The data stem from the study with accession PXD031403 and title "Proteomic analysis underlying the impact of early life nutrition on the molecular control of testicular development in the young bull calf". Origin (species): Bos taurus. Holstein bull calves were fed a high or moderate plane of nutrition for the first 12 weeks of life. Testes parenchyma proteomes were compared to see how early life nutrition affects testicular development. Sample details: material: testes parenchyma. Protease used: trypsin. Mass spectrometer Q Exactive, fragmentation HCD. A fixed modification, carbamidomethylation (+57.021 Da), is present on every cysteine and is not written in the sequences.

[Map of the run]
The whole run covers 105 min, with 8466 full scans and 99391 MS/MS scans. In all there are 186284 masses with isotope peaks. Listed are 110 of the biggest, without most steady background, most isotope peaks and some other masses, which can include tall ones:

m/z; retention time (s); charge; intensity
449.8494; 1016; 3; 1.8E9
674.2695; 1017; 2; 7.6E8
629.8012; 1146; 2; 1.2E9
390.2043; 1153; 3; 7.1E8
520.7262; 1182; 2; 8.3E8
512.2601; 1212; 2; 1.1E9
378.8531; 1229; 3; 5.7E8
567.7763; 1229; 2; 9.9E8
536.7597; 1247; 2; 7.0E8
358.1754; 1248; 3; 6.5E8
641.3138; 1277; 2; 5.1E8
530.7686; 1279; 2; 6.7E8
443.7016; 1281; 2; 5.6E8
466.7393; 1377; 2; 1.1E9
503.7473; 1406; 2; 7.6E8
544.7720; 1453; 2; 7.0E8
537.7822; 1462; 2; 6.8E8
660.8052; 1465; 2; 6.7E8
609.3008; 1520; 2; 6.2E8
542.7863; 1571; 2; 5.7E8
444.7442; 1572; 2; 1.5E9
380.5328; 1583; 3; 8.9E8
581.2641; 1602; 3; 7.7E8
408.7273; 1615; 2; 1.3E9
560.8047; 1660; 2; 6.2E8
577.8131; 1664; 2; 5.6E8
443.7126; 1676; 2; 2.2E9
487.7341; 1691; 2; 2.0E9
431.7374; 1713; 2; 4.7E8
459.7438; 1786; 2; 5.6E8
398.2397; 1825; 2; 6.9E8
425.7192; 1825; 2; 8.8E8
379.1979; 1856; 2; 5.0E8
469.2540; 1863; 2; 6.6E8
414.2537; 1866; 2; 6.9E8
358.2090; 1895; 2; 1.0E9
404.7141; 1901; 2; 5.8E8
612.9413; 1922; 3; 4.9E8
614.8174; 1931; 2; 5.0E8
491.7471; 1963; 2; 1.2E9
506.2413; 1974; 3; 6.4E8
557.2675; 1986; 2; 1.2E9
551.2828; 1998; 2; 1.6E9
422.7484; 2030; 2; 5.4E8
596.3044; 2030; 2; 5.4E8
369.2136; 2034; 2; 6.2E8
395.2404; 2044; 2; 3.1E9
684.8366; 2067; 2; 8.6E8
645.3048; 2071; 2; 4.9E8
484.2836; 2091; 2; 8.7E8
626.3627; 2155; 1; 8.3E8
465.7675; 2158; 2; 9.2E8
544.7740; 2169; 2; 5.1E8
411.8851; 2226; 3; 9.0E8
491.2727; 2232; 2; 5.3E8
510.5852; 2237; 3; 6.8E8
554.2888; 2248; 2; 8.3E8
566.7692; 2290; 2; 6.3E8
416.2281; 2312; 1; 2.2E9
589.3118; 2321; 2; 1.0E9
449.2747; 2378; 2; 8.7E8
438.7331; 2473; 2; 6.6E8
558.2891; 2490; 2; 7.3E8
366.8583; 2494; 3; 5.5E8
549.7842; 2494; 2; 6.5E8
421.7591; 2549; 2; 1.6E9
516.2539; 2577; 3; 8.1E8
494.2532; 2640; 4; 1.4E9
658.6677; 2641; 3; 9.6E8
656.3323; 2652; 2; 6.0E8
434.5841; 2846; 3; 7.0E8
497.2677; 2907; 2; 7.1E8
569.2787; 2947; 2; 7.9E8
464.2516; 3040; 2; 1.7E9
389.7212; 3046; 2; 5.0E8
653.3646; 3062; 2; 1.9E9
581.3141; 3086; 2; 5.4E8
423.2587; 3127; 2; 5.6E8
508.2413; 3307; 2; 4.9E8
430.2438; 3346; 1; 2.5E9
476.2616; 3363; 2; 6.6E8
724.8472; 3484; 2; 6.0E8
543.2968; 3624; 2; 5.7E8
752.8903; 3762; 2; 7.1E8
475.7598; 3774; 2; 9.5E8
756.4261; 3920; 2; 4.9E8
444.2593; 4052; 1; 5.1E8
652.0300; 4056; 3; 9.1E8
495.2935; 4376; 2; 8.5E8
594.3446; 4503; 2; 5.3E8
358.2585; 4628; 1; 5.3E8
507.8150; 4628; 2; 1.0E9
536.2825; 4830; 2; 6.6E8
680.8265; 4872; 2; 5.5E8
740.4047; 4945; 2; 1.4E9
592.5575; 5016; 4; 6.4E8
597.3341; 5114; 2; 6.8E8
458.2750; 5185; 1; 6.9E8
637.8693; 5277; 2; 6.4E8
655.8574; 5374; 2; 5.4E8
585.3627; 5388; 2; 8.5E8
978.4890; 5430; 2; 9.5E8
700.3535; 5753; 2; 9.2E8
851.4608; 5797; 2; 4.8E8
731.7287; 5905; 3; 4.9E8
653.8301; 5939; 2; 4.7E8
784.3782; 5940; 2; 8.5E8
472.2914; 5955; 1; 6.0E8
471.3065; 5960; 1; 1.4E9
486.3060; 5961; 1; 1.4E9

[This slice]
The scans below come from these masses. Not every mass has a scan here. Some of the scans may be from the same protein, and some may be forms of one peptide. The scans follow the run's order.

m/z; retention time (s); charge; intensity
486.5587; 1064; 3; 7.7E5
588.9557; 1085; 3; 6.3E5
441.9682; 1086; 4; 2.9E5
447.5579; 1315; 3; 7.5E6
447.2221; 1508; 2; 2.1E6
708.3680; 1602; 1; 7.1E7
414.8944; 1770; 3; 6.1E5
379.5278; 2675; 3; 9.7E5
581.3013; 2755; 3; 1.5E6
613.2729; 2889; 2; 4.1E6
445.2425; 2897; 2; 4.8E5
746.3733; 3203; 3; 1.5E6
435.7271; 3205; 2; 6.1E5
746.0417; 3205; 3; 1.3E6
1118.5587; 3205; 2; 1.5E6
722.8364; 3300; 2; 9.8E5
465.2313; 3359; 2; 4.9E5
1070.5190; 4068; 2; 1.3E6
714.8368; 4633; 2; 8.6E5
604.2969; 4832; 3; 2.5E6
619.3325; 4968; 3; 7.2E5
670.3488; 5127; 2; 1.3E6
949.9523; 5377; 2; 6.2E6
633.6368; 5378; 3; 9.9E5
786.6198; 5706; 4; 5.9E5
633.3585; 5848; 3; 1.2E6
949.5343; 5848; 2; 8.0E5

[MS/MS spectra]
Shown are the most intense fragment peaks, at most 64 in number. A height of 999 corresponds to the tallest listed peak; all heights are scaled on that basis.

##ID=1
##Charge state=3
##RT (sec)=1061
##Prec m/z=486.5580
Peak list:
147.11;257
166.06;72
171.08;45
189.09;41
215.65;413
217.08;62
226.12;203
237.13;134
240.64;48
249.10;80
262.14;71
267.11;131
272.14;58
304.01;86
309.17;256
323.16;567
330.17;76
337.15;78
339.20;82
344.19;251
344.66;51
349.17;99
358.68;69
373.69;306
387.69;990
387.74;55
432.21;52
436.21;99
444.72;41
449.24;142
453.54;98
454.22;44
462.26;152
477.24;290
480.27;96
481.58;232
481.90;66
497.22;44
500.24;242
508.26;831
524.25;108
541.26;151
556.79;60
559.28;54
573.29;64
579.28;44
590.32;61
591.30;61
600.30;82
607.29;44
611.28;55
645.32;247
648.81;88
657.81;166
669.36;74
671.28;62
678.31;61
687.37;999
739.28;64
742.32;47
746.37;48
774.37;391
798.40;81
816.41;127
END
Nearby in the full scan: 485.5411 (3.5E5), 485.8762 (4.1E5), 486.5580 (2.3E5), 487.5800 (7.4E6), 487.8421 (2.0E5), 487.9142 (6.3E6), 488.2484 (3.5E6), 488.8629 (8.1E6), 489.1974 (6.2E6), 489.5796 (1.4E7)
Annotated peaks: y4 524.25 | y5 671.28 | y6 742.32 | y8++ 497.22 | y10++ 611.28 | y11+++ 453.54 | b2 237.13 | b6++ 358.68 | y5-CH4SO 607.29 | y10-CH4SO++ 579.28
Proposed sequence: VHVEHNAM[Oxidation]EGYR
Confidence: high
Not ruled out: n/a

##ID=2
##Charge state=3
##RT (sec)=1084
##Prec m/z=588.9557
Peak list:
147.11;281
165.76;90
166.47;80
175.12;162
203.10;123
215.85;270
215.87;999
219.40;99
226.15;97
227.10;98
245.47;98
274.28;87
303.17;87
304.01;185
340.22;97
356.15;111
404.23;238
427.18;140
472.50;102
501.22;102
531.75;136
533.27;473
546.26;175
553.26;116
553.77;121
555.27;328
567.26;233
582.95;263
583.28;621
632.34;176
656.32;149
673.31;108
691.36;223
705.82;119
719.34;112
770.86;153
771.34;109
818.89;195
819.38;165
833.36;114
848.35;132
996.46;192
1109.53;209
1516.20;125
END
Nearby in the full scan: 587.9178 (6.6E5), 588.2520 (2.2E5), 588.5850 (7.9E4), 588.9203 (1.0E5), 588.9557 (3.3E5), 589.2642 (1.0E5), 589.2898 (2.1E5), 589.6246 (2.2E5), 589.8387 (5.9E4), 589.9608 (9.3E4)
Annotated peaks: y1 175.12 | y4 404.23 | y5 533.27 | y6 632.34 | y10 1109.53 | y13++ 705.82 | y15++ 818.89 | b2 226.15 | b5 555.27 | b6 656.32 | b9 996.46 | b10++ 567.26 | y10-H2O++ 546.26 | prec-H2O+++ 582.95 | prec-NH3+++ 583.28 | internal-PEE 356.15 | internal-PEEA 427.18
Proposed sequence: KPEEATPENHVEGTAR
Confidence: very high
Not ruled out: n/a

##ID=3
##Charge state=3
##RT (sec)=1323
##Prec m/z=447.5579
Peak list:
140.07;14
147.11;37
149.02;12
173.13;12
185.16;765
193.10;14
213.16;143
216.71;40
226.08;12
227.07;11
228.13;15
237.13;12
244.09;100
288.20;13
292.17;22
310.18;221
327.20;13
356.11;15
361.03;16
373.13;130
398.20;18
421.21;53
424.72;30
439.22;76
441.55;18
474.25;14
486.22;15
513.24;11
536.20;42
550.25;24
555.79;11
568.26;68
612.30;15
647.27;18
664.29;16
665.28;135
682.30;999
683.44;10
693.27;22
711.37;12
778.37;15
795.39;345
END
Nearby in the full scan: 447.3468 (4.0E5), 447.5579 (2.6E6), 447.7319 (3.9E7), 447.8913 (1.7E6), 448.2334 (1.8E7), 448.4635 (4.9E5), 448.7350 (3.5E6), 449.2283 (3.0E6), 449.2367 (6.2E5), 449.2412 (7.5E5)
Annotated peaks: y1 147.11 | y4 513.24 | y5 612.30 | y6 711.37 | y7++ 424.72 | y8++ 474.25 | y9++ 555.79 | prec-H2O+++ 441.55
Proposed sequence: ETYVHVVHNDK
Confidence: high
Not ruled out: n/a
Probably co-isolated: VINEEYK [z=2] - b2 213.16 | y2 310.18 | b3 327.20 | y3 439.22 | y4 568.26 | y5 682.30 | y6 795.39

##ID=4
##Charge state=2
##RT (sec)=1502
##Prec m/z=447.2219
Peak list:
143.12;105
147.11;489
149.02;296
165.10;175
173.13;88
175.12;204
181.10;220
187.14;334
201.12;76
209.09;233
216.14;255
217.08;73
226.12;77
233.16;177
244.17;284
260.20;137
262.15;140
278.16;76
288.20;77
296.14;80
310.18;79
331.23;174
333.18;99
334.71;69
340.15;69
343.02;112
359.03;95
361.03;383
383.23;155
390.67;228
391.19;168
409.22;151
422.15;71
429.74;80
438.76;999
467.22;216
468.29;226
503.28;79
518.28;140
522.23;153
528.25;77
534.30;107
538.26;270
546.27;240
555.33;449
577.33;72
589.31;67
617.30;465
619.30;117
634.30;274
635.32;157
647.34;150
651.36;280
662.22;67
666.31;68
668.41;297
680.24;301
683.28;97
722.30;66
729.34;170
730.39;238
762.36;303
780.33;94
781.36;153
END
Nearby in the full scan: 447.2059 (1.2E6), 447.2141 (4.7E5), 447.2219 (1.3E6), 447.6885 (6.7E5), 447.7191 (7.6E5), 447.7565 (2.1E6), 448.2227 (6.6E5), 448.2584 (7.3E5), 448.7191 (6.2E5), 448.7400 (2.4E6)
Annotated peaks: y1 147.11 | y2 244.17 | y5 577.33 | y7-NH3 762.36
Proposed sequence: NSDYAVPK
Confidence: high
Not ruled out: n/a

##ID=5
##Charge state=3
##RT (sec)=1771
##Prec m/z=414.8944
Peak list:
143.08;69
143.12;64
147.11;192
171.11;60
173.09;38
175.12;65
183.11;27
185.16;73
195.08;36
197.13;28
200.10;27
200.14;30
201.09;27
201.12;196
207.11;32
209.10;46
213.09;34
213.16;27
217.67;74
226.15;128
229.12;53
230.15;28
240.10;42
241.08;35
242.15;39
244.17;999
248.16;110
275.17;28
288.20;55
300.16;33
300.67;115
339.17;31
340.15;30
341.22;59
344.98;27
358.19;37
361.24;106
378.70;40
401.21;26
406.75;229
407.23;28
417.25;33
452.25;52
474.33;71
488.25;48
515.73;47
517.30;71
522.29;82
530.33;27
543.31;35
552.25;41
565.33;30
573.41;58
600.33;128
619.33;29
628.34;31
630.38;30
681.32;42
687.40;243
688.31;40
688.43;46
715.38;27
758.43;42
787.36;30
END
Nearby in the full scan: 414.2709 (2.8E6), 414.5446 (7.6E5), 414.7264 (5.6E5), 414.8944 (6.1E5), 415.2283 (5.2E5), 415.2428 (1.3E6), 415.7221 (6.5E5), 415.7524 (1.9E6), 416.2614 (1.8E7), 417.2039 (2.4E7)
Annotated peaks: none made
Proposed sequence: unassigned

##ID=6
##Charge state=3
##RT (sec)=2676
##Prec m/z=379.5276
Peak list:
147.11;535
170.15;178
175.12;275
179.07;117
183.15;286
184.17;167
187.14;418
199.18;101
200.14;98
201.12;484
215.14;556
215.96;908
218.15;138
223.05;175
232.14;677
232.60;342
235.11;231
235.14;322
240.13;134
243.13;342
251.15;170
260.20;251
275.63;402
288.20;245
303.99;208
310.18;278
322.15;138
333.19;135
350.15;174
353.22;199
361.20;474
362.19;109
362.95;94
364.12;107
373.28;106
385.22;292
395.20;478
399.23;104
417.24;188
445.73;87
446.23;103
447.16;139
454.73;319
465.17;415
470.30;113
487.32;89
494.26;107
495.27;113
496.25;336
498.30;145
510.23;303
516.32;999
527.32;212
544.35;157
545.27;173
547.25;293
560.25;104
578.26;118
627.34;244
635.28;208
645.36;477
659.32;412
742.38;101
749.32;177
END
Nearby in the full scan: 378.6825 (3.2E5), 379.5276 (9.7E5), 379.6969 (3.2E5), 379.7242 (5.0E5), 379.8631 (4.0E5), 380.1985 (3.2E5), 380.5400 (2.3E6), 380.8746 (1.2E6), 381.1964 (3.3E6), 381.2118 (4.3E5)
Annotated peaks: y1 175.12 | y2 232.14 | y3 395.20 | y4 510.23 | y7++ 454.73 | b3 385.22 | b4 498.30 | b5 627.34 | b6 742.38 | y7-H2O++ 445.73 | a2 201.12 | internal-RLE 399.23
Proposed sequence: DLRLEDYGR
Confidence: very high
Not ruled out: n/a

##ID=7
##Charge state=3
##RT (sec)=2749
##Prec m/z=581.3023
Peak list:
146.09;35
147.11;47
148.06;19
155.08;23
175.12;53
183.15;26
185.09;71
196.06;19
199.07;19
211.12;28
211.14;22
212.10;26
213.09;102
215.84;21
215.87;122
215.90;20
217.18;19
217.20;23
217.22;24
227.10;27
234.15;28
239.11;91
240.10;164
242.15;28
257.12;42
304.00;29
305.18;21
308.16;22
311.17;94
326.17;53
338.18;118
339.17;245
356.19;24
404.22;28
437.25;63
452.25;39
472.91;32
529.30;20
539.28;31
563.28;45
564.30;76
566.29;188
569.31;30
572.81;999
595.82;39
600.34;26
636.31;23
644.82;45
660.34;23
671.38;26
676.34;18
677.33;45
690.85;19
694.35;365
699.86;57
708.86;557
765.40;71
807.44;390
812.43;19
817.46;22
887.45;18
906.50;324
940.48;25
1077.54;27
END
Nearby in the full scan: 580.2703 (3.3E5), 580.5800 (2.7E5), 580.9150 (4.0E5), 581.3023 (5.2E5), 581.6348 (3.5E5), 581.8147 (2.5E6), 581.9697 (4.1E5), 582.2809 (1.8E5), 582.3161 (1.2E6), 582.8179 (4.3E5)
Annotated peaks: y1 147.11 | y4 569.31 | y7 940.48 | y8 1077.54 | y8++ 539.28 | y9++ 595.82 | y10++ 660.34 | y11++ 708.86 | y11+++ 472.91 | y12++ 765.40 | b2 213.09 | b3 326.17 | y11-H2O++ 699.86 | b3-H2O 308.16 | a2 185.09
Proposed sequence: DPLPELHEELHREK
Confidence: very high
Not ruled out: n/a
Probably co-isolated: QQVLQEVYR [z=2] - y1 175.12 | b2 257.12 | y2 338.18 | b3 356.19 | y3 437.25 | y4 566.29 | y5 694.35 | y6 807.44 | y7 906.50

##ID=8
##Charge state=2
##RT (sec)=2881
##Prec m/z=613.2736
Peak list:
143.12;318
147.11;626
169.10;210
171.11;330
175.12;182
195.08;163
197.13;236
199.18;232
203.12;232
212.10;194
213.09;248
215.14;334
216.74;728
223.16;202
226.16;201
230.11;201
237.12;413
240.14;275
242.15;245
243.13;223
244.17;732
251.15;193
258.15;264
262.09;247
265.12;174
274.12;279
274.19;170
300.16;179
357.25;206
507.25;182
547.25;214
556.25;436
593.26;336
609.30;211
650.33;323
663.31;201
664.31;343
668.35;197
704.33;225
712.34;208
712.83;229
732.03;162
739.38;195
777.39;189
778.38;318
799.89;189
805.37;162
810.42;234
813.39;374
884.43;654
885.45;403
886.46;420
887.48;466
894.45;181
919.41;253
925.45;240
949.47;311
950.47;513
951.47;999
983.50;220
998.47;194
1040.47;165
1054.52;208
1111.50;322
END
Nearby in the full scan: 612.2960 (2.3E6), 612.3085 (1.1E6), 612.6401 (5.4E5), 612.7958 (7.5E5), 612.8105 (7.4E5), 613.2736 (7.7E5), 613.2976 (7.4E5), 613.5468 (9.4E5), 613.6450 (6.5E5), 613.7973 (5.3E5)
Annotated peaks: y1 147.11 | y5 664.31 | y6 777.39 | y8 951.47 | y9 1111.50 | y9++ 556.25 | b7 805.37 | b8 919.41 | y9-H2O++ 547.25
Proposed sequence: NCSSLRSNCK
Confidence: very high
Not ruled out: n/a

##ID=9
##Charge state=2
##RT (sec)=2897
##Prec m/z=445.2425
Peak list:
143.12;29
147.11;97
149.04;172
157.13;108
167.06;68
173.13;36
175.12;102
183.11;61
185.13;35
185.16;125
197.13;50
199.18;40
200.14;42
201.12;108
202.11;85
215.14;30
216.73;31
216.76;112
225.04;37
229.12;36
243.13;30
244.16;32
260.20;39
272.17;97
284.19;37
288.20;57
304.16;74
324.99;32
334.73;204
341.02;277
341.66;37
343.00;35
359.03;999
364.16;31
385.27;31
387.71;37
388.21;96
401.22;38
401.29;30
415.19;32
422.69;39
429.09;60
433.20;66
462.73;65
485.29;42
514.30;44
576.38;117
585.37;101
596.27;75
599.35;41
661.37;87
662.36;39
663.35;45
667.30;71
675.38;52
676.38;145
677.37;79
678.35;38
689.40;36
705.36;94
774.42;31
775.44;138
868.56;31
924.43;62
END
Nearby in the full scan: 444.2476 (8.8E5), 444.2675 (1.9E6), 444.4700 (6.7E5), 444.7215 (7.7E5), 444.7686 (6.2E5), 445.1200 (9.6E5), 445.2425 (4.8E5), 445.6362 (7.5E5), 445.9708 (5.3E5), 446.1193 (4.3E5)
Annotated peaks: y1 175.12 | y2 272.17 | y3 401.22 | y4 514.30 | y5 661.37 | b2 229.12 | a2 201.12
Proposed sequence: EVFLEPR
Confidence: high
Not ruled out: n/a

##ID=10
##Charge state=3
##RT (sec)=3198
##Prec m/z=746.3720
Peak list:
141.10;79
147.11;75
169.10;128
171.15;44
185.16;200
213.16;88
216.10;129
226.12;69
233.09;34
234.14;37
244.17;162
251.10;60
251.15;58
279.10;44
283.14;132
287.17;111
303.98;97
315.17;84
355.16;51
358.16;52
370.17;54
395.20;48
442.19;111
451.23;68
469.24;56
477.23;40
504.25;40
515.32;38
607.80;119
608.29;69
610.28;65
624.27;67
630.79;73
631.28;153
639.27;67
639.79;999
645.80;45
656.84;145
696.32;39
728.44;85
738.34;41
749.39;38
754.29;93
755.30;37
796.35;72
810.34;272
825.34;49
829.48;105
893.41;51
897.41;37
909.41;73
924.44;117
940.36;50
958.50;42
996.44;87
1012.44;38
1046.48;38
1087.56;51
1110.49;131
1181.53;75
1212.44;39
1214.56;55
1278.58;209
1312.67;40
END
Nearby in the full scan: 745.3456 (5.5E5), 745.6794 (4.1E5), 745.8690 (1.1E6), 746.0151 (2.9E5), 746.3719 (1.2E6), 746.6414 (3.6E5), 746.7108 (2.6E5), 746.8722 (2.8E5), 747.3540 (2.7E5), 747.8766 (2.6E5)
Annotated peaks: y1 147.11 | y2 244.17 | y5 515.32 | y8 728.44 | y9 829.48 | y11 1087.56 | y13 1312.67 | y13++ 656.84 | b3 216.10 | b4 315.17 | b10 924.44 | b13 1278.58 | b8-H2O 738.34 | a4 287.17 | internal-PQE 355.16 | internal-PTQD 442.19 | internal-PTQDPA 610.28
Proposed sequence: TGGVPTQDPAPQEETGGVSALPK isolated at M+1
Confidence: high
Not ruled out: n/a

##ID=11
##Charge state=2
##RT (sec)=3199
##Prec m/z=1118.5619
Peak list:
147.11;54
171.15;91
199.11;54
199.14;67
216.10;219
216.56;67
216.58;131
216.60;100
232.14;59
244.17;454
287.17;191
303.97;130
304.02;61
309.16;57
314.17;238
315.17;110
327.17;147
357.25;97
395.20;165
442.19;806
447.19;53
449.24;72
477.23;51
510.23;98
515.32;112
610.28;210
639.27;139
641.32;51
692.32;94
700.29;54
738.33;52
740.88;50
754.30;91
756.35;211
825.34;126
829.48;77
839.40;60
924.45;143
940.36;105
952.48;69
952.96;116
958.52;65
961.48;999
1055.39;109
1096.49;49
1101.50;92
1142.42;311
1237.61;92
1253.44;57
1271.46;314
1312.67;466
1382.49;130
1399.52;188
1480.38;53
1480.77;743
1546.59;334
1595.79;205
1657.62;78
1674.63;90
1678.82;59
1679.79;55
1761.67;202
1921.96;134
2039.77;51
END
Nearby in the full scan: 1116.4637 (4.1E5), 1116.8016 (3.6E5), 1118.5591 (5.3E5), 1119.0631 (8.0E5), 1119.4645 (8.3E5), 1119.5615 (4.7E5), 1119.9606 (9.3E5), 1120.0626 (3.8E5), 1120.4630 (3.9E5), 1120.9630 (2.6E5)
Annotated peaks: y1 147.11 | y2 244.17 | y3 357.25 | y5 515.32 | y9 829.48 | y10 958.52 | y13 1312.67 | y15 1480.77 | y15++ 740.88 | y16 1595.79 | y19 1921.96 | y19++ 961.48 | b3 216.10 | b4 315.17 | b7 641.32 | b8 756.35 | b10 924.45 | y19-H2O++ 952.48 | y19-NH3++ 952.96 | b8-H2O 738.33 | a4 287.17 | internal-PT 199.11 | internal-PTQ-H2O 309.16 | internal-PTQ 327.17 | internal-PTQD 442.19 | internal-PTQDPA 610.28
Proposed sequence: TGGVPTQDPAPQEETGGVSALPK
Confidence: very high
Not ruled out: n/a
Probably co-isolated: VVDYSQFQESDDADEDYGR [z=2] - b2 199.14 | y2 232.14 | b3 314.17 | y3 395.20 | y4 510.23 | y5 639.27 | b6 692.32 | y6 754.30 | y7 825.34 | y8 940.36 | y9 1055.39 | b9 1096.49 | y10 1142.42 | y11 1271.46 | y12 1399.52 | y13 1546.59 | y15 1761.67 | y17 2039.77

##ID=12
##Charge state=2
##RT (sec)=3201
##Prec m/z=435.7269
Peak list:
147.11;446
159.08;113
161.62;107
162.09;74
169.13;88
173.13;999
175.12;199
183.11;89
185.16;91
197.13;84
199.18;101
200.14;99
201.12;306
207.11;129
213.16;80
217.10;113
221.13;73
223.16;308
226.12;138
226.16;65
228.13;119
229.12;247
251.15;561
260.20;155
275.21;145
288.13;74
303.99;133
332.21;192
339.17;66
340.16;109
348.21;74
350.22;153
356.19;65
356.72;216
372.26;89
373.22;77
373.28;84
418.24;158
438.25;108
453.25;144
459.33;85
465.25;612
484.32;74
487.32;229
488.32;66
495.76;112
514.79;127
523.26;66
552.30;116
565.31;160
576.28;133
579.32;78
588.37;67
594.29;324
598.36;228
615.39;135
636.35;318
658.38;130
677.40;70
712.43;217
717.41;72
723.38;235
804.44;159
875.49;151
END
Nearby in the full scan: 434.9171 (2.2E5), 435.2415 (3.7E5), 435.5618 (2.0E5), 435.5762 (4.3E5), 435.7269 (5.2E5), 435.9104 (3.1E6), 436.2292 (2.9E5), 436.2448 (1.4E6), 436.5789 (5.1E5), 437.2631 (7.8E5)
Annotated peaks: y1 175.12 | y4 418.24 | y5 565.31 | y6 636.35 | y7 723.38 | b2-H2O 217.10 | b3-H2O 288.13 | a2 207.11
Proposed sequence: FSAFSVGR
Confidence: high
Not ruled out: n/a
Probably co-isolated: SLLDASEEAIKK [z=3] - y1 147.11 | b2 201.12 | y2 275.21 | y4 459.33 | y5 588.37 | y6 717.41 | y7 804.44 | y8 875.49

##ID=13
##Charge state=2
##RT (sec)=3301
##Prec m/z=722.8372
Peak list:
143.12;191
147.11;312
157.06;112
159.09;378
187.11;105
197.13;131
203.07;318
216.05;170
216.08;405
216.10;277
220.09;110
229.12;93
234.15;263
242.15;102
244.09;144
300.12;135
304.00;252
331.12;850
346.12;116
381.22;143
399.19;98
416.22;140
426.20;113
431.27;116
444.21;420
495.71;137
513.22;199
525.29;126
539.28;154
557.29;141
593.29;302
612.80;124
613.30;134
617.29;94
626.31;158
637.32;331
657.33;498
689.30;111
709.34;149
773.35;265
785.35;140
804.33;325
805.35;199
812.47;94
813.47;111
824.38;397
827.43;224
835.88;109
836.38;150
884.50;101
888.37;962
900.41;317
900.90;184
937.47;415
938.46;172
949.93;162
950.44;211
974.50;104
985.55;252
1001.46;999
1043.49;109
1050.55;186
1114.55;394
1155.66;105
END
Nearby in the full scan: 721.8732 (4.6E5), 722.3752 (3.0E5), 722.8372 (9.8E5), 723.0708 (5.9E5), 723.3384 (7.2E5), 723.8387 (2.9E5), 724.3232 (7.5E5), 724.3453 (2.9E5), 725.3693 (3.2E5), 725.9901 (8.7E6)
Annotated peaks: y1 147.11 | y2 234.15 | y3 381.22 | y5 539.28 | y6 626.31 | y7 773.35 | y8 888.37 | y9 1001.46 | y10 1114.55 | b2 203.07 | b3 331.12 | b4 444.21 | b5 557.29 | y8-CH4SO 824.38 | y10-CH4SO 1050.55 | y11-H2O++ 612.80 | y11-NH3++ 613.30 | b4-H2O 426.20 | a4 416.22
Proposed sequence: SDQLLDM[Oxidation]SSAFSK
Confidence: very high
Not ruled out: n/a

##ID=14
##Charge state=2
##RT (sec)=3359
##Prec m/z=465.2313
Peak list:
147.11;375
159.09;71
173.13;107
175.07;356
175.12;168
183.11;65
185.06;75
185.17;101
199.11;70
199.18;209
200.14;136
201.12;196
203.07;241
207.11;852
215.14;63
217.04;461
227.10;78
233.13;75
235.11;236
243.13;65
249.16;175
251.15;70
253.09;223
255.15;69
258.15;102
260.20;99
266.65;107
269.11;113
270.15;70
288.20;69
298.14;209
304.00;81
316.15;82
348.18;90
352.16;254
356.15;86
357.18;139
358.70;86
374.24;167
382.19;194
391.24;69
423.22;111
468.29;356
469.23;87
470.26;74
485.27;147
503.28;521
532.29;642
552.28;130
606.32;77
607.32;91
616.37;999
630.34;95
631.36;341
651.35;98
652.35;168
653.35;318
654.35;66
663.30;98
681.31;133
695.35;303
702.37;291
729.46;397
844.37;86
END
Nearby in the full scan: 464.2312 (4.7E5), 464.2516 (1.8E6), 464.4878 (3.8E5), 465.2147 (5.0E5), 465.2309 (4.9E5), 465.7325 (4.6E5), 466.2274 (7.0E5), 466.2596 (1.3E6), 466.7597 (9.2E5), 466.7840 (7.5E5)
Annotated peaks: y1 175.12 | y2 288.20 | y4 532.29 | y4++ 266.65 | y5 695.35 | y5++ 348.18 | b2 235.11 | y4-CH4SO 468.29 | y5-CH4SO 631.36 | a2 207.11
Proposed sequence: SFYPM[Oxidation]LR
Confidence: high
Not ruled out: n/a
Probably co-isolated: LMHVAYEEFEK [z=3] - y1 147.11 | b3 382.19 | y3 423.22 | y5 681.31 | y6 844.37

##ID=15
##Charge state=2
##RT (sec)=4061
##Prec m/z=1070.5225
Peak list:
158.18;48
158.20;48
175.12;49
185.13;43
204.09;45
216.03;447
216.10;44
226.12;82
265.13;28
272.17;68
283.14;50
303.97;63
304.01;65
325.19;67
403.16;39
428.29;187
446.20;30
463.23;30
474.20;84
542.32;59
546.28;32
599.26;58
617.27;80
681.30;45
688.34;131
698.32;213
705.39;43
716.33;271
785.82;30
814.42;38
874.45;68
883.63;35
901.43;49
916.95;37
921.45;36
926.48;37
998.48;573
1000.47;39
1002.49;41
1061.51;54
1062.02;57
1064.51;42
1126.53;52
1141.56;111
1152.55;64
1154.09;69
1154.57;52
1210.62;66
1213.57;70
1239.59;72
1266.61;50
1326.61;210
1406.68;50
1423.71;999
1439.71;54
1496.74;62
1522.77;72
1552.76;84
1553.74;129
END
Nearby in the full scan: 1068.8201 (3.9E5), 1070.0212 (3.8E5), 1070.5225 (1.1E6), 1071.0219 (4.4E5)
Annotated peaks: y1 175.12 | y4 546.28 | y7 901.43 | y8 998.48 | y9 1126.53 | y10 1213.57 | y12 1423.71 | y13 1522.77 | y15++ 874.45 | b7 617.27 | b8 716.33 | b10 926.48 | b12 1141.56 | y12-NH3 1406.68 | b7-H2O 599.26 | b8-H2O 698.32 | a8 688.34 | prec-NH3++ 1061.51 | internal-SQ 216.10 | internal-PQ 226.12 | internal-GPQ 283.14 | internal-PQV 325.19 | internal-YGPQ 446.20
Proposed sequence: GGGYGPQVPLSQPPEEELER isolated at M+1
Confidence: high
Not ruled out: n/a

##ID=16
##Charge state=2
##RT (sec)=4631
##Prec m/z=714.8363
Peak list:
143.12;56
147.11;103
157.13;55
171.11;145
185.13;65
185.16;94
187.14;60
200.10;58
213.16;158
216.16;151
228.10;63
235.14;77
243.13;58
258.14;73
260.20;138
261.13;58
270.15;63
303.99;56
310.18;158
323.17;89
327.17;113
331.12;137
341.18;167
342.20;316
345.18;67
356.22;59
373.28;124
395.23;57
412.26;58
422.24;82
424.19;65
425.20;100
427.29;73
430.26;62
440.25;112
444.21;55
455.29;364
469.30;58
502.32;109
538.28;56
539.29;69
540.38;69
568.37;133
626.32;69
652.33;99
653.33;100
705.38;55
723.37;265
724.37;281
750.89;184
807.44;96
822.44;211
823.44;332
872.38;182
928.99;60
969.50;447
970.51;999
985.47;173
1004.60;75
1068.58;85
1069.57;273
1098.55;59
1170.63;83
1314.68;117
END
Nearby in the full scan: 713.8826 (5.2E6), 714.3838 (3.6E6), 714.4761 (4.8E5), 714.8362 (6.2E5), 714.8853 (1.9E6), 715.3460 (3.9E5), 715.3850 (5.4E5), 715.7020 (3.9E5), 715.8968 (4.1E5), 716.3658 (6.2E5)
Compared with scan 13, the neutral mass is about 16.00 Da lighter. The peaks in common include that scan's b3, b4, y1, y5 and y6. Moved by the same mass: scan 13's y8 to 872.38, y9 to 985.47, y10 to 1098.55.
Annotated peaks: y1 147.11 | y5 539.29 | y6 626.32 | y8 872.38 | y9 985.47 | y10 1098.55 | b3 331.12 | b4 444.21
Proposed sequence: SDQLLDMSSAFSK
Confidence: high
Not ruled out: n/a
Probably co-isolated: LGSTVFVANLDYK [z=2] - b2 171.11 | b3 258.14 | y2 310.18 | y3 425.20 | y4 538.28 | y5 652.33 | y6 723.37 | y7 822.44 | y8 969.50 | y9 1068.58

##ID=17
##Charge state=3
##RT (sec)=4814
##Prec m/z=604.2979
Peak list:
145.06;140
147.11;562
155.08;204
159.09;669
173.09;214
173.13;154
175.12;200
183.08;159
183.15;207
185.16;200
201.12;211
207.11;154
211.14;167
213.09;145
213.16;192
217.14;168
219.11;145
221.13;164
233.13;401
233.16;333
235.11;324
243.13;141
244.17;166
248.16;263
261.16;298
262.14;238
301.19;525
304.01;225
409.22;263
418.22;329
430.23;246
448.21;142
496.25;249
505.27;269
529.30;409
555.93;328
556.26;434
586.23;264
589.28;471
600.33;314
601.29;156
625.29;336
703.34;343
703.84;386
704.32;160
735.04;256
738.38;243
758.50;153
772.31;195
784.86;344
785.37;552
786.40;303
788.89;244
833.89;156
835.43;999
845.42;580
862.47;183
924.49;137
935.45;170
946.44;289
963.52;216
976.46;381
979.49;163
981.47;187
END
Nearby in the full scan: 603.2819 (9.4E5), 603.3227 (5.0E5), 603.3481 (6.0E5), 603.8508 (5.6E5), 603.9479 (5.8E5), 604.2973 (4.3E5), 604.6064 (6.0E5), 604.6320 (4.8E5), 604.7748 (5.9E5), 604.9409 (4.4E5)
Annotated peaks: y1 175.12 | y3 409.22 | y4 496.25 | y5 625.29 | y6 738.38 | y7 835.43 | y7++ 418.22 | y13++ 788.89 | b2 235.11 | b7 845.42 | b8 976.46 | a2 207.11
Proposed sequence: SFPRDELMPLESAYR
Confidence: very high
Not ruled out: n/a

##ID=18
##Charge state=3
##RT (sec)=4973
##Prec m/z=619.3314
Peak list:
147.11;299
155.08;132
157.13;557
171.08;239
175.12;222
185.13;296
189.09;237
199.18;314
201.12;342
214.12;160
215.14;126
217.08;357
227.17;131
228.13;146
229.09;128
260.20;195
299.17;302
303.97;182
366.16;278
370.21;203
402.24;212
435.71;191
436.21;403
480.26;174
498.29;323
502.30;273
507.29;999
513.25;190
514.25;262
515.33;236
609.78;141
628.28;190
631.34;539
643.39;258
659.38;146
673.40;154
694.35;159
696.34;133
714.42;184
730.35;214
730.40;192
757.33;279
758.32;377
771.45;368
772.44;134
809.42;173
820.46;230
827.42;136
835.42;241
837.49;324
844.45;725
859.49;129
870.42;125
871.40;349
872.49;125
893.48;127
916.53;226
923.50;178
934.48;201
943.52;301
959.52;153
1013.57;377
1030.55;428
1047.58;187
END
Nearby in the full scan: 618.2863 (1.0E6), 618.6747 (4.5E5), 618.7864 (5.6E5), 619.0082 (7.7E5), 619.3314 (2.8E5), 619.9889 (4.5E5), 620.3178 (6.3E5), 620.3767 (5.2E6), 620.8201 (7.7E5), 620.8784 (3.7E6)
Annotated peaks: y1 147.11 | y2 260.20 | y7 835.42 | y8 934.48 | y9 1047.58 | y14++ 820.46 | b2 217.08 | b6 696.34 | b7 809.42 | y9-NH3 1030.55 | a2 189.09
Proposed sequence: TDLTQHILVDDVM[Oxidation]VLK
Confidence: high
Not ruled out: n/a
Probably co-isolated: ALNALNNLSVNVENQIK [z=3] - b2 185.13 | b3 299.17 | b4 370.21 | y4 502.30 | y5 631.34 | y7 844.45 | y8 943.52

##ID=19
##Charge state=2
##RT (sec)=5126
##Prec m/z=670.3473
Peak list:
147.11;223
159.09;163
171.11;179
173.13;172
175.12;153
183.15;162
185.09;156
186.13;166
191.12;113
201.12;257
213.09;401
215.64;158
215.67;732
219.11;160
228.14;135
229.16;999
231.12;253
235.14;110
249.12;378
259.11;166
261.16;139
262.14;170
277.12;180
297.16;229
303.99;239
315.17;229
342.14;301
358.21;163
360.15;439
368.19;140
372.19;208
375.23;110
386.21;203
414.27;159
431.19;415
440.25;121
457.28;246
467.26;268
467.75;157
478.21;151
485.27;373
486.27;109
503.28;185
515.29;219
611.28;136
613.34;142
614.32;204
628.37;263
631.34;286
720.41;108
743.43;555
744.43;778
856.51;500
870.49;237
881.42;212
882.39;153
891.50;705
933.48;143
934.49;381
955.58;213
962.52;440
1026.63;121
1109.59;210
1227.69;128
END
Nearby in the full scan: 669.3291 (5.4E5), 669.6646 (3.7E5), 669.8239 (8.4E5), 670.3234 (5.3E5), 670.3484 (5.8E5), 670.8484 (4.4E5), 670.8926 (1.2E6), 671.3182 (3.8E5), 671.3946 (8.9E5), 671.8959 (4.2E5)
Annotated peaks: y1 147.11 | y2 262.14 | y3 375.23 | y4 503.28 | y5 631.34 | y6 744.43 | y7 891.50 | y8 962.52 | y9 1109.59 | y4-H2O 485.27 | y5-H2O 613.34 | y5-NH3 614.32 | b2-H2O 213.09 | b3-H2O 360.15 | b4-H2O 431.19
Proposed sequence: ETFAFIQQLDK
Confidence: very high
Not ruled out: n/a
Probably co-isolated: LGGSAVISLEGKPL [z=2] - b2 171.11 | b3 228.14 | y2 229.16 | b4 315.17 | b5 386.21 | y4 414.27 | y7 743.43

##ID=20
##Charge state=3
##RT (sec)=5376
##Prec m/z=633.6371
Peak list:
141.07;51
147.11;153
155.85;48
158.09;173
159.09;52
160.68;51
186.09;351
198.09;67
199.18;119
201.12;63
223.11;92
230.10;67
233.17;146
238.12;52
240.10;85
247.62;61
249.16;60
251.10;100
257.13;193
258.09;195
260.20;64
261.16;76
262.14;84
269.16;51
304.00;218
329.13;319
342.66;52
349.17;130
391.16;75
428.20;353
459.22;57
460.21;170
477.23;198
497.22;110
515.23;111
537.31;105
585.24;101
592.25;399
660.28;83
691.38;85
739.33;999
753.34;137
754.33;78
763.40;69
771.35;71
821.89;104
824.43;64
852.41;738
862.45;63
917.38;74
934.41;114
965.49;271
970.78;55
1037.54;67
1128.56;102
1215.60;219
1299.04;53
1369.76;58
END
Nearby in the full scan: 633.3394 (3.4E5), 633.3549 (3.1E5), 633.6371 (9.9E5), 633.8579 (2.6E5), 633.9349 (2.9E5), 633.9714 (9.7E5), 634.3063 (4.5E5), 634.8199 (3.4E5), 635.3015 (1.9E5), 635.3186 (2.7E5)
Annotated peaks: y1 147.11 | y2 262.14 | y3 349.17 | y4 477.23 | y5 592.25 | y6 739.33 | y7 852.41 | y8 965.49 | y9 1128.56 | y10 1215.60 | y14++ 821.89 | b2 186.09 | b3 257.13 | b6 585.24 | b8 771.35 | b9 934.41 | y4-H2O 459.22 | y4-NH3 460.21 | b3-NH3 240.10 | b8-H2O 753.34 | b8-NH3 754.33 | b9-NH3 917.38 | a2 158.09 | internal-SY-CO 223.11 | internal-PC-CO 230.10 | internal-LF-CO 233.17 | internal-SY 251.10 | internal-PC 258.09 | internal-LF 261.16 | internal-APC 329.13 | internal-FDQ 391.16 | internal-PCAV 428.20 | internal-PCAVS 515.23
Proposed sequence: NAAPCAVSYLLFDQSDK
Confidence: very high
Not ruled out: n/a

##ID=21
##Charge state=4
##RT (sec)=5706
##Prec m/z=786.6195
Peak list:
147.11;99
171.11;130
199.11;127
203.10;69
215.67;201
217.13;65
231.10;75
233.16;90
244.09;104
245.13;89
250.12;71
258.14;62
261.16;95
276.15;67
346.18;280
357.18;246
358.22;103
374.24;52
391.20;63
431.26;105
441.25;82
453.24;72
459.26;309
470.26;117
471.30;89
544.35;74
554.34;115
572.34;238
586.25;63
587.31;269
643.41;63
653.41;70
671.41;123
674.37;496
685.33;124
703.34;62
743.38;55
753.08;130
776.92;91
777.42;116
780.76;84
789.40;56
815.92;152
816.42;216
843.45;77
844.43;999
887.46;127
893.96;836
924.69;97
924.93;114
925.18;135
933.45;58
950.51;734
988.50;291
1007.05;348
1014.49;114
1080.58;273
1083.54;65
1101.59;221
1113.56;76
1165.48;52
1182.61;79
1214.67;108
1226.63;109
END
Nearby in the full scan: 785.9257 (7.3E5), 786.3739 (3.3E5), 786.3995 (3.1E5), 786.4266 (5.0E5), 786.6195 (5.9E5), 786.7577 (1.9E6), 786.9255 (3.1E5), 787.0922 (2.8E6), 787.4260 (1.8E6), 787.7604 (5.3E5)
Annotated peaks: y7 843.45 | y13++ 743.38 | b5 586.25 | b6 685.33 | b10 1165.48 | y6-NH3++ 357.18 | y14-H2O++ 815.92 | y14-H2O++ iso1 816.42
Proposed sequence: ERDNAVYSDDIDTYITFSGHLIKPEED isolated at M+1
Confidence: low
Not ruled out: n/a

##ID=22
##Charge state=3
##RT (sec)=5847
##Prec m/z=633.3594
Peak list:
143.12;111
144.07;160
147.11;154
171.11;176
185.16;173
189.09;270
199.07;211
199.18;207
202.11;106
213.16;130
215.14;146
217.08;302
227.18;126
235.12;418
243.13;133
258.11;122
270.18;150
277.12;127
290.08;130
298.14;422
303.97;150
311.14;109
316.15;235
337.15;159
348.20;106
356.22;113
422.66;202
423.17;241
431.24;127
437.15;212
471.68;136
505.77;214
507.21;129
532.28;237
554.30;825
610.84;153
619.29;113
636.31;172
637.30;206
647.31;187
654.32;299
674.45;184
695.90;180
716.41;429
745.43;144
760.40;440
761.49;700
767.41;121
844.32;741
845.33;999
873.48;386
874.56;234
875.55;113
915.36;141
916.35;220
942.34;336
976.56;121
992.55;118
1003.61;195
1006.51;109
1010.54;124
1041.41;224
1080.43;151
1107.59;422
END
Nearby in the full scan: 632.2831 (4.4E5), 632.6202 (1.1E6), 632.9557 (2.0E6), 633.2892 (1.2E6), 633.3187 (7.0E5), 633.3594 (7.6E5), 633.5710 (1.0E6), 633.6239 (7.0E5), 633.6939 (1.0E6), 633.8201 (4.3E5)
Annotated peaks: y1 147.11 | y6 674.45 | y7 761.49 | y8 874.56 | y9 1003.61 | b6 654.32 | b7 767.41 | b3-NH3 337.15 | b6-H2O 636.31 | b6-NH3 637.30 | b9-H2O 1006.51
Proposed sequence: QPQVNSLQEISSTLLIK
Confidence: high
Not ruled out: n/a

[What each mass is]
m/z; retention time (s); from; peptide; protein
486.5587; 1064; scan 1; VHVEHNAM[Oxidation]EGYR; ATP11C
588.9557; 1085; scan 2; KPEEATPENHVEGTAR; ZHX2
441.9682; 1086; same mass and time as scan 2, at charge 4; KPEEATPENHVEGTAR; ZHX2
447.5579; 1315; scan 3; ETYVHVVHNDK; C1QTNF6
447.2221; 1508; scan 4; NSDYAVPK; ATP11C
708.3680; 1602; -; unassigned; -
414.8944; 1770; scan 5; unassigned; -
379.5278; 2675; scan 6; DLRLEDYGR; HAPLN3
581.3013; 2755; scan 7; DPLPELHEELHREK; SYNE2
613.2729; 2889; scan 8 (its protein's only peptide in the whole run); NCSSLRSNCK; PHF7 (rests on one peptide)
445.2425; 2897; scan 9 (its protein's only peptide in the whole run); EVFLEPR; USP20 (rests on one peptide)
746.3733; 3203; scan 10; TGGVPTQDPAPQEETGGVSALPK isolated at M+1; RSL1D1
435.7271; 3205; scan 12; FSAFSVGR; C1QTNF6
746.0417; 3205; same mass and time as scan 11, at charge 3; TGGVPTQDPAPQEETGGVSALPK; RSL1D1
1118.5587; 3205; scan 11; TGGVPTQDPAPQEETGGVSALPK; RSL1D1
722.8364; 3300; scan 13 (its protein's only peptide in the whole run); SDQLLDM[Oxidation]SSAFSK; VAMP5 (rests on one peptide)
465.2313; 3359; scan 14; SFYPM[Oxidation]LR; SYNE2
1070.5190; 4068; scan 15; GGGYGPQVPLSQPPEEELER isolated at M+1; TRIP6
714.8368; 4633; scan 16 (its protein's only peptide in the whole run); SDQLLDMSSAFSK; VAMP5 (rests on one peptide)
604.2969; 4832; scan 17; SFPRDELMPLESAYR; CRTAP
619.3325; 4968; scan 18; TDLTQHILVDDVM[Oxidation]VLK; SYNE2
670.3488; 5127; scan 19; ETFAFIQQLDK; SYNE2
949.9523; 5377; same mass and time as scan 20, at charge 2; NAAPCAVSYLLFDQSDK; CRTAP
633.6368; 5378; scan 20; NAAPCAVSYLLFDQSDK; CRTAP
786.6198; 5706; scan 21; ERDNAVYSDDIDTYITFSGHLIKPEED isolated at M+1 (only a guess); C1QTNF6, if the peptide is right
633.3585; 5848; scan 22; QPQVNSLQEISSTLLIK; SYNE2
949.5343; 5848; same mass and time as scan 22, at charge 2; QPQVNSLQEISSTLLIK; SYNE2

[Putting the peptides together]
- Scans 1 and 4: 2 peptides of Phospholipid-transporting ATPase (ATP11C, A0AAA9RSX8). These scans cover residues 583-594 and 844-851 of its 1129 residues.
- Scans 3 and 12: 2 peptides of C1QTNF6 protein (C1QTNF6, A7E2Z1). These scans cover residues 131-138 and 192-202 of its 266 residues. Scan 21 may belong here too.
- Scans 7, 14, 18, 19 and 22: 5 peptides of Nesprin-2 (SYNE2, F1MF78). These scans cover residues 5841-5854, 5879-5894, 6025-6035, 6748-6764 and 6906-6912 of its 6920 residues.
- Scans 17 and 20: 2 peptides of Cartilage-associated protein (CRTAP, E1BJ75). These scans cover residues 35-49 and 313-329 of its 401 residues.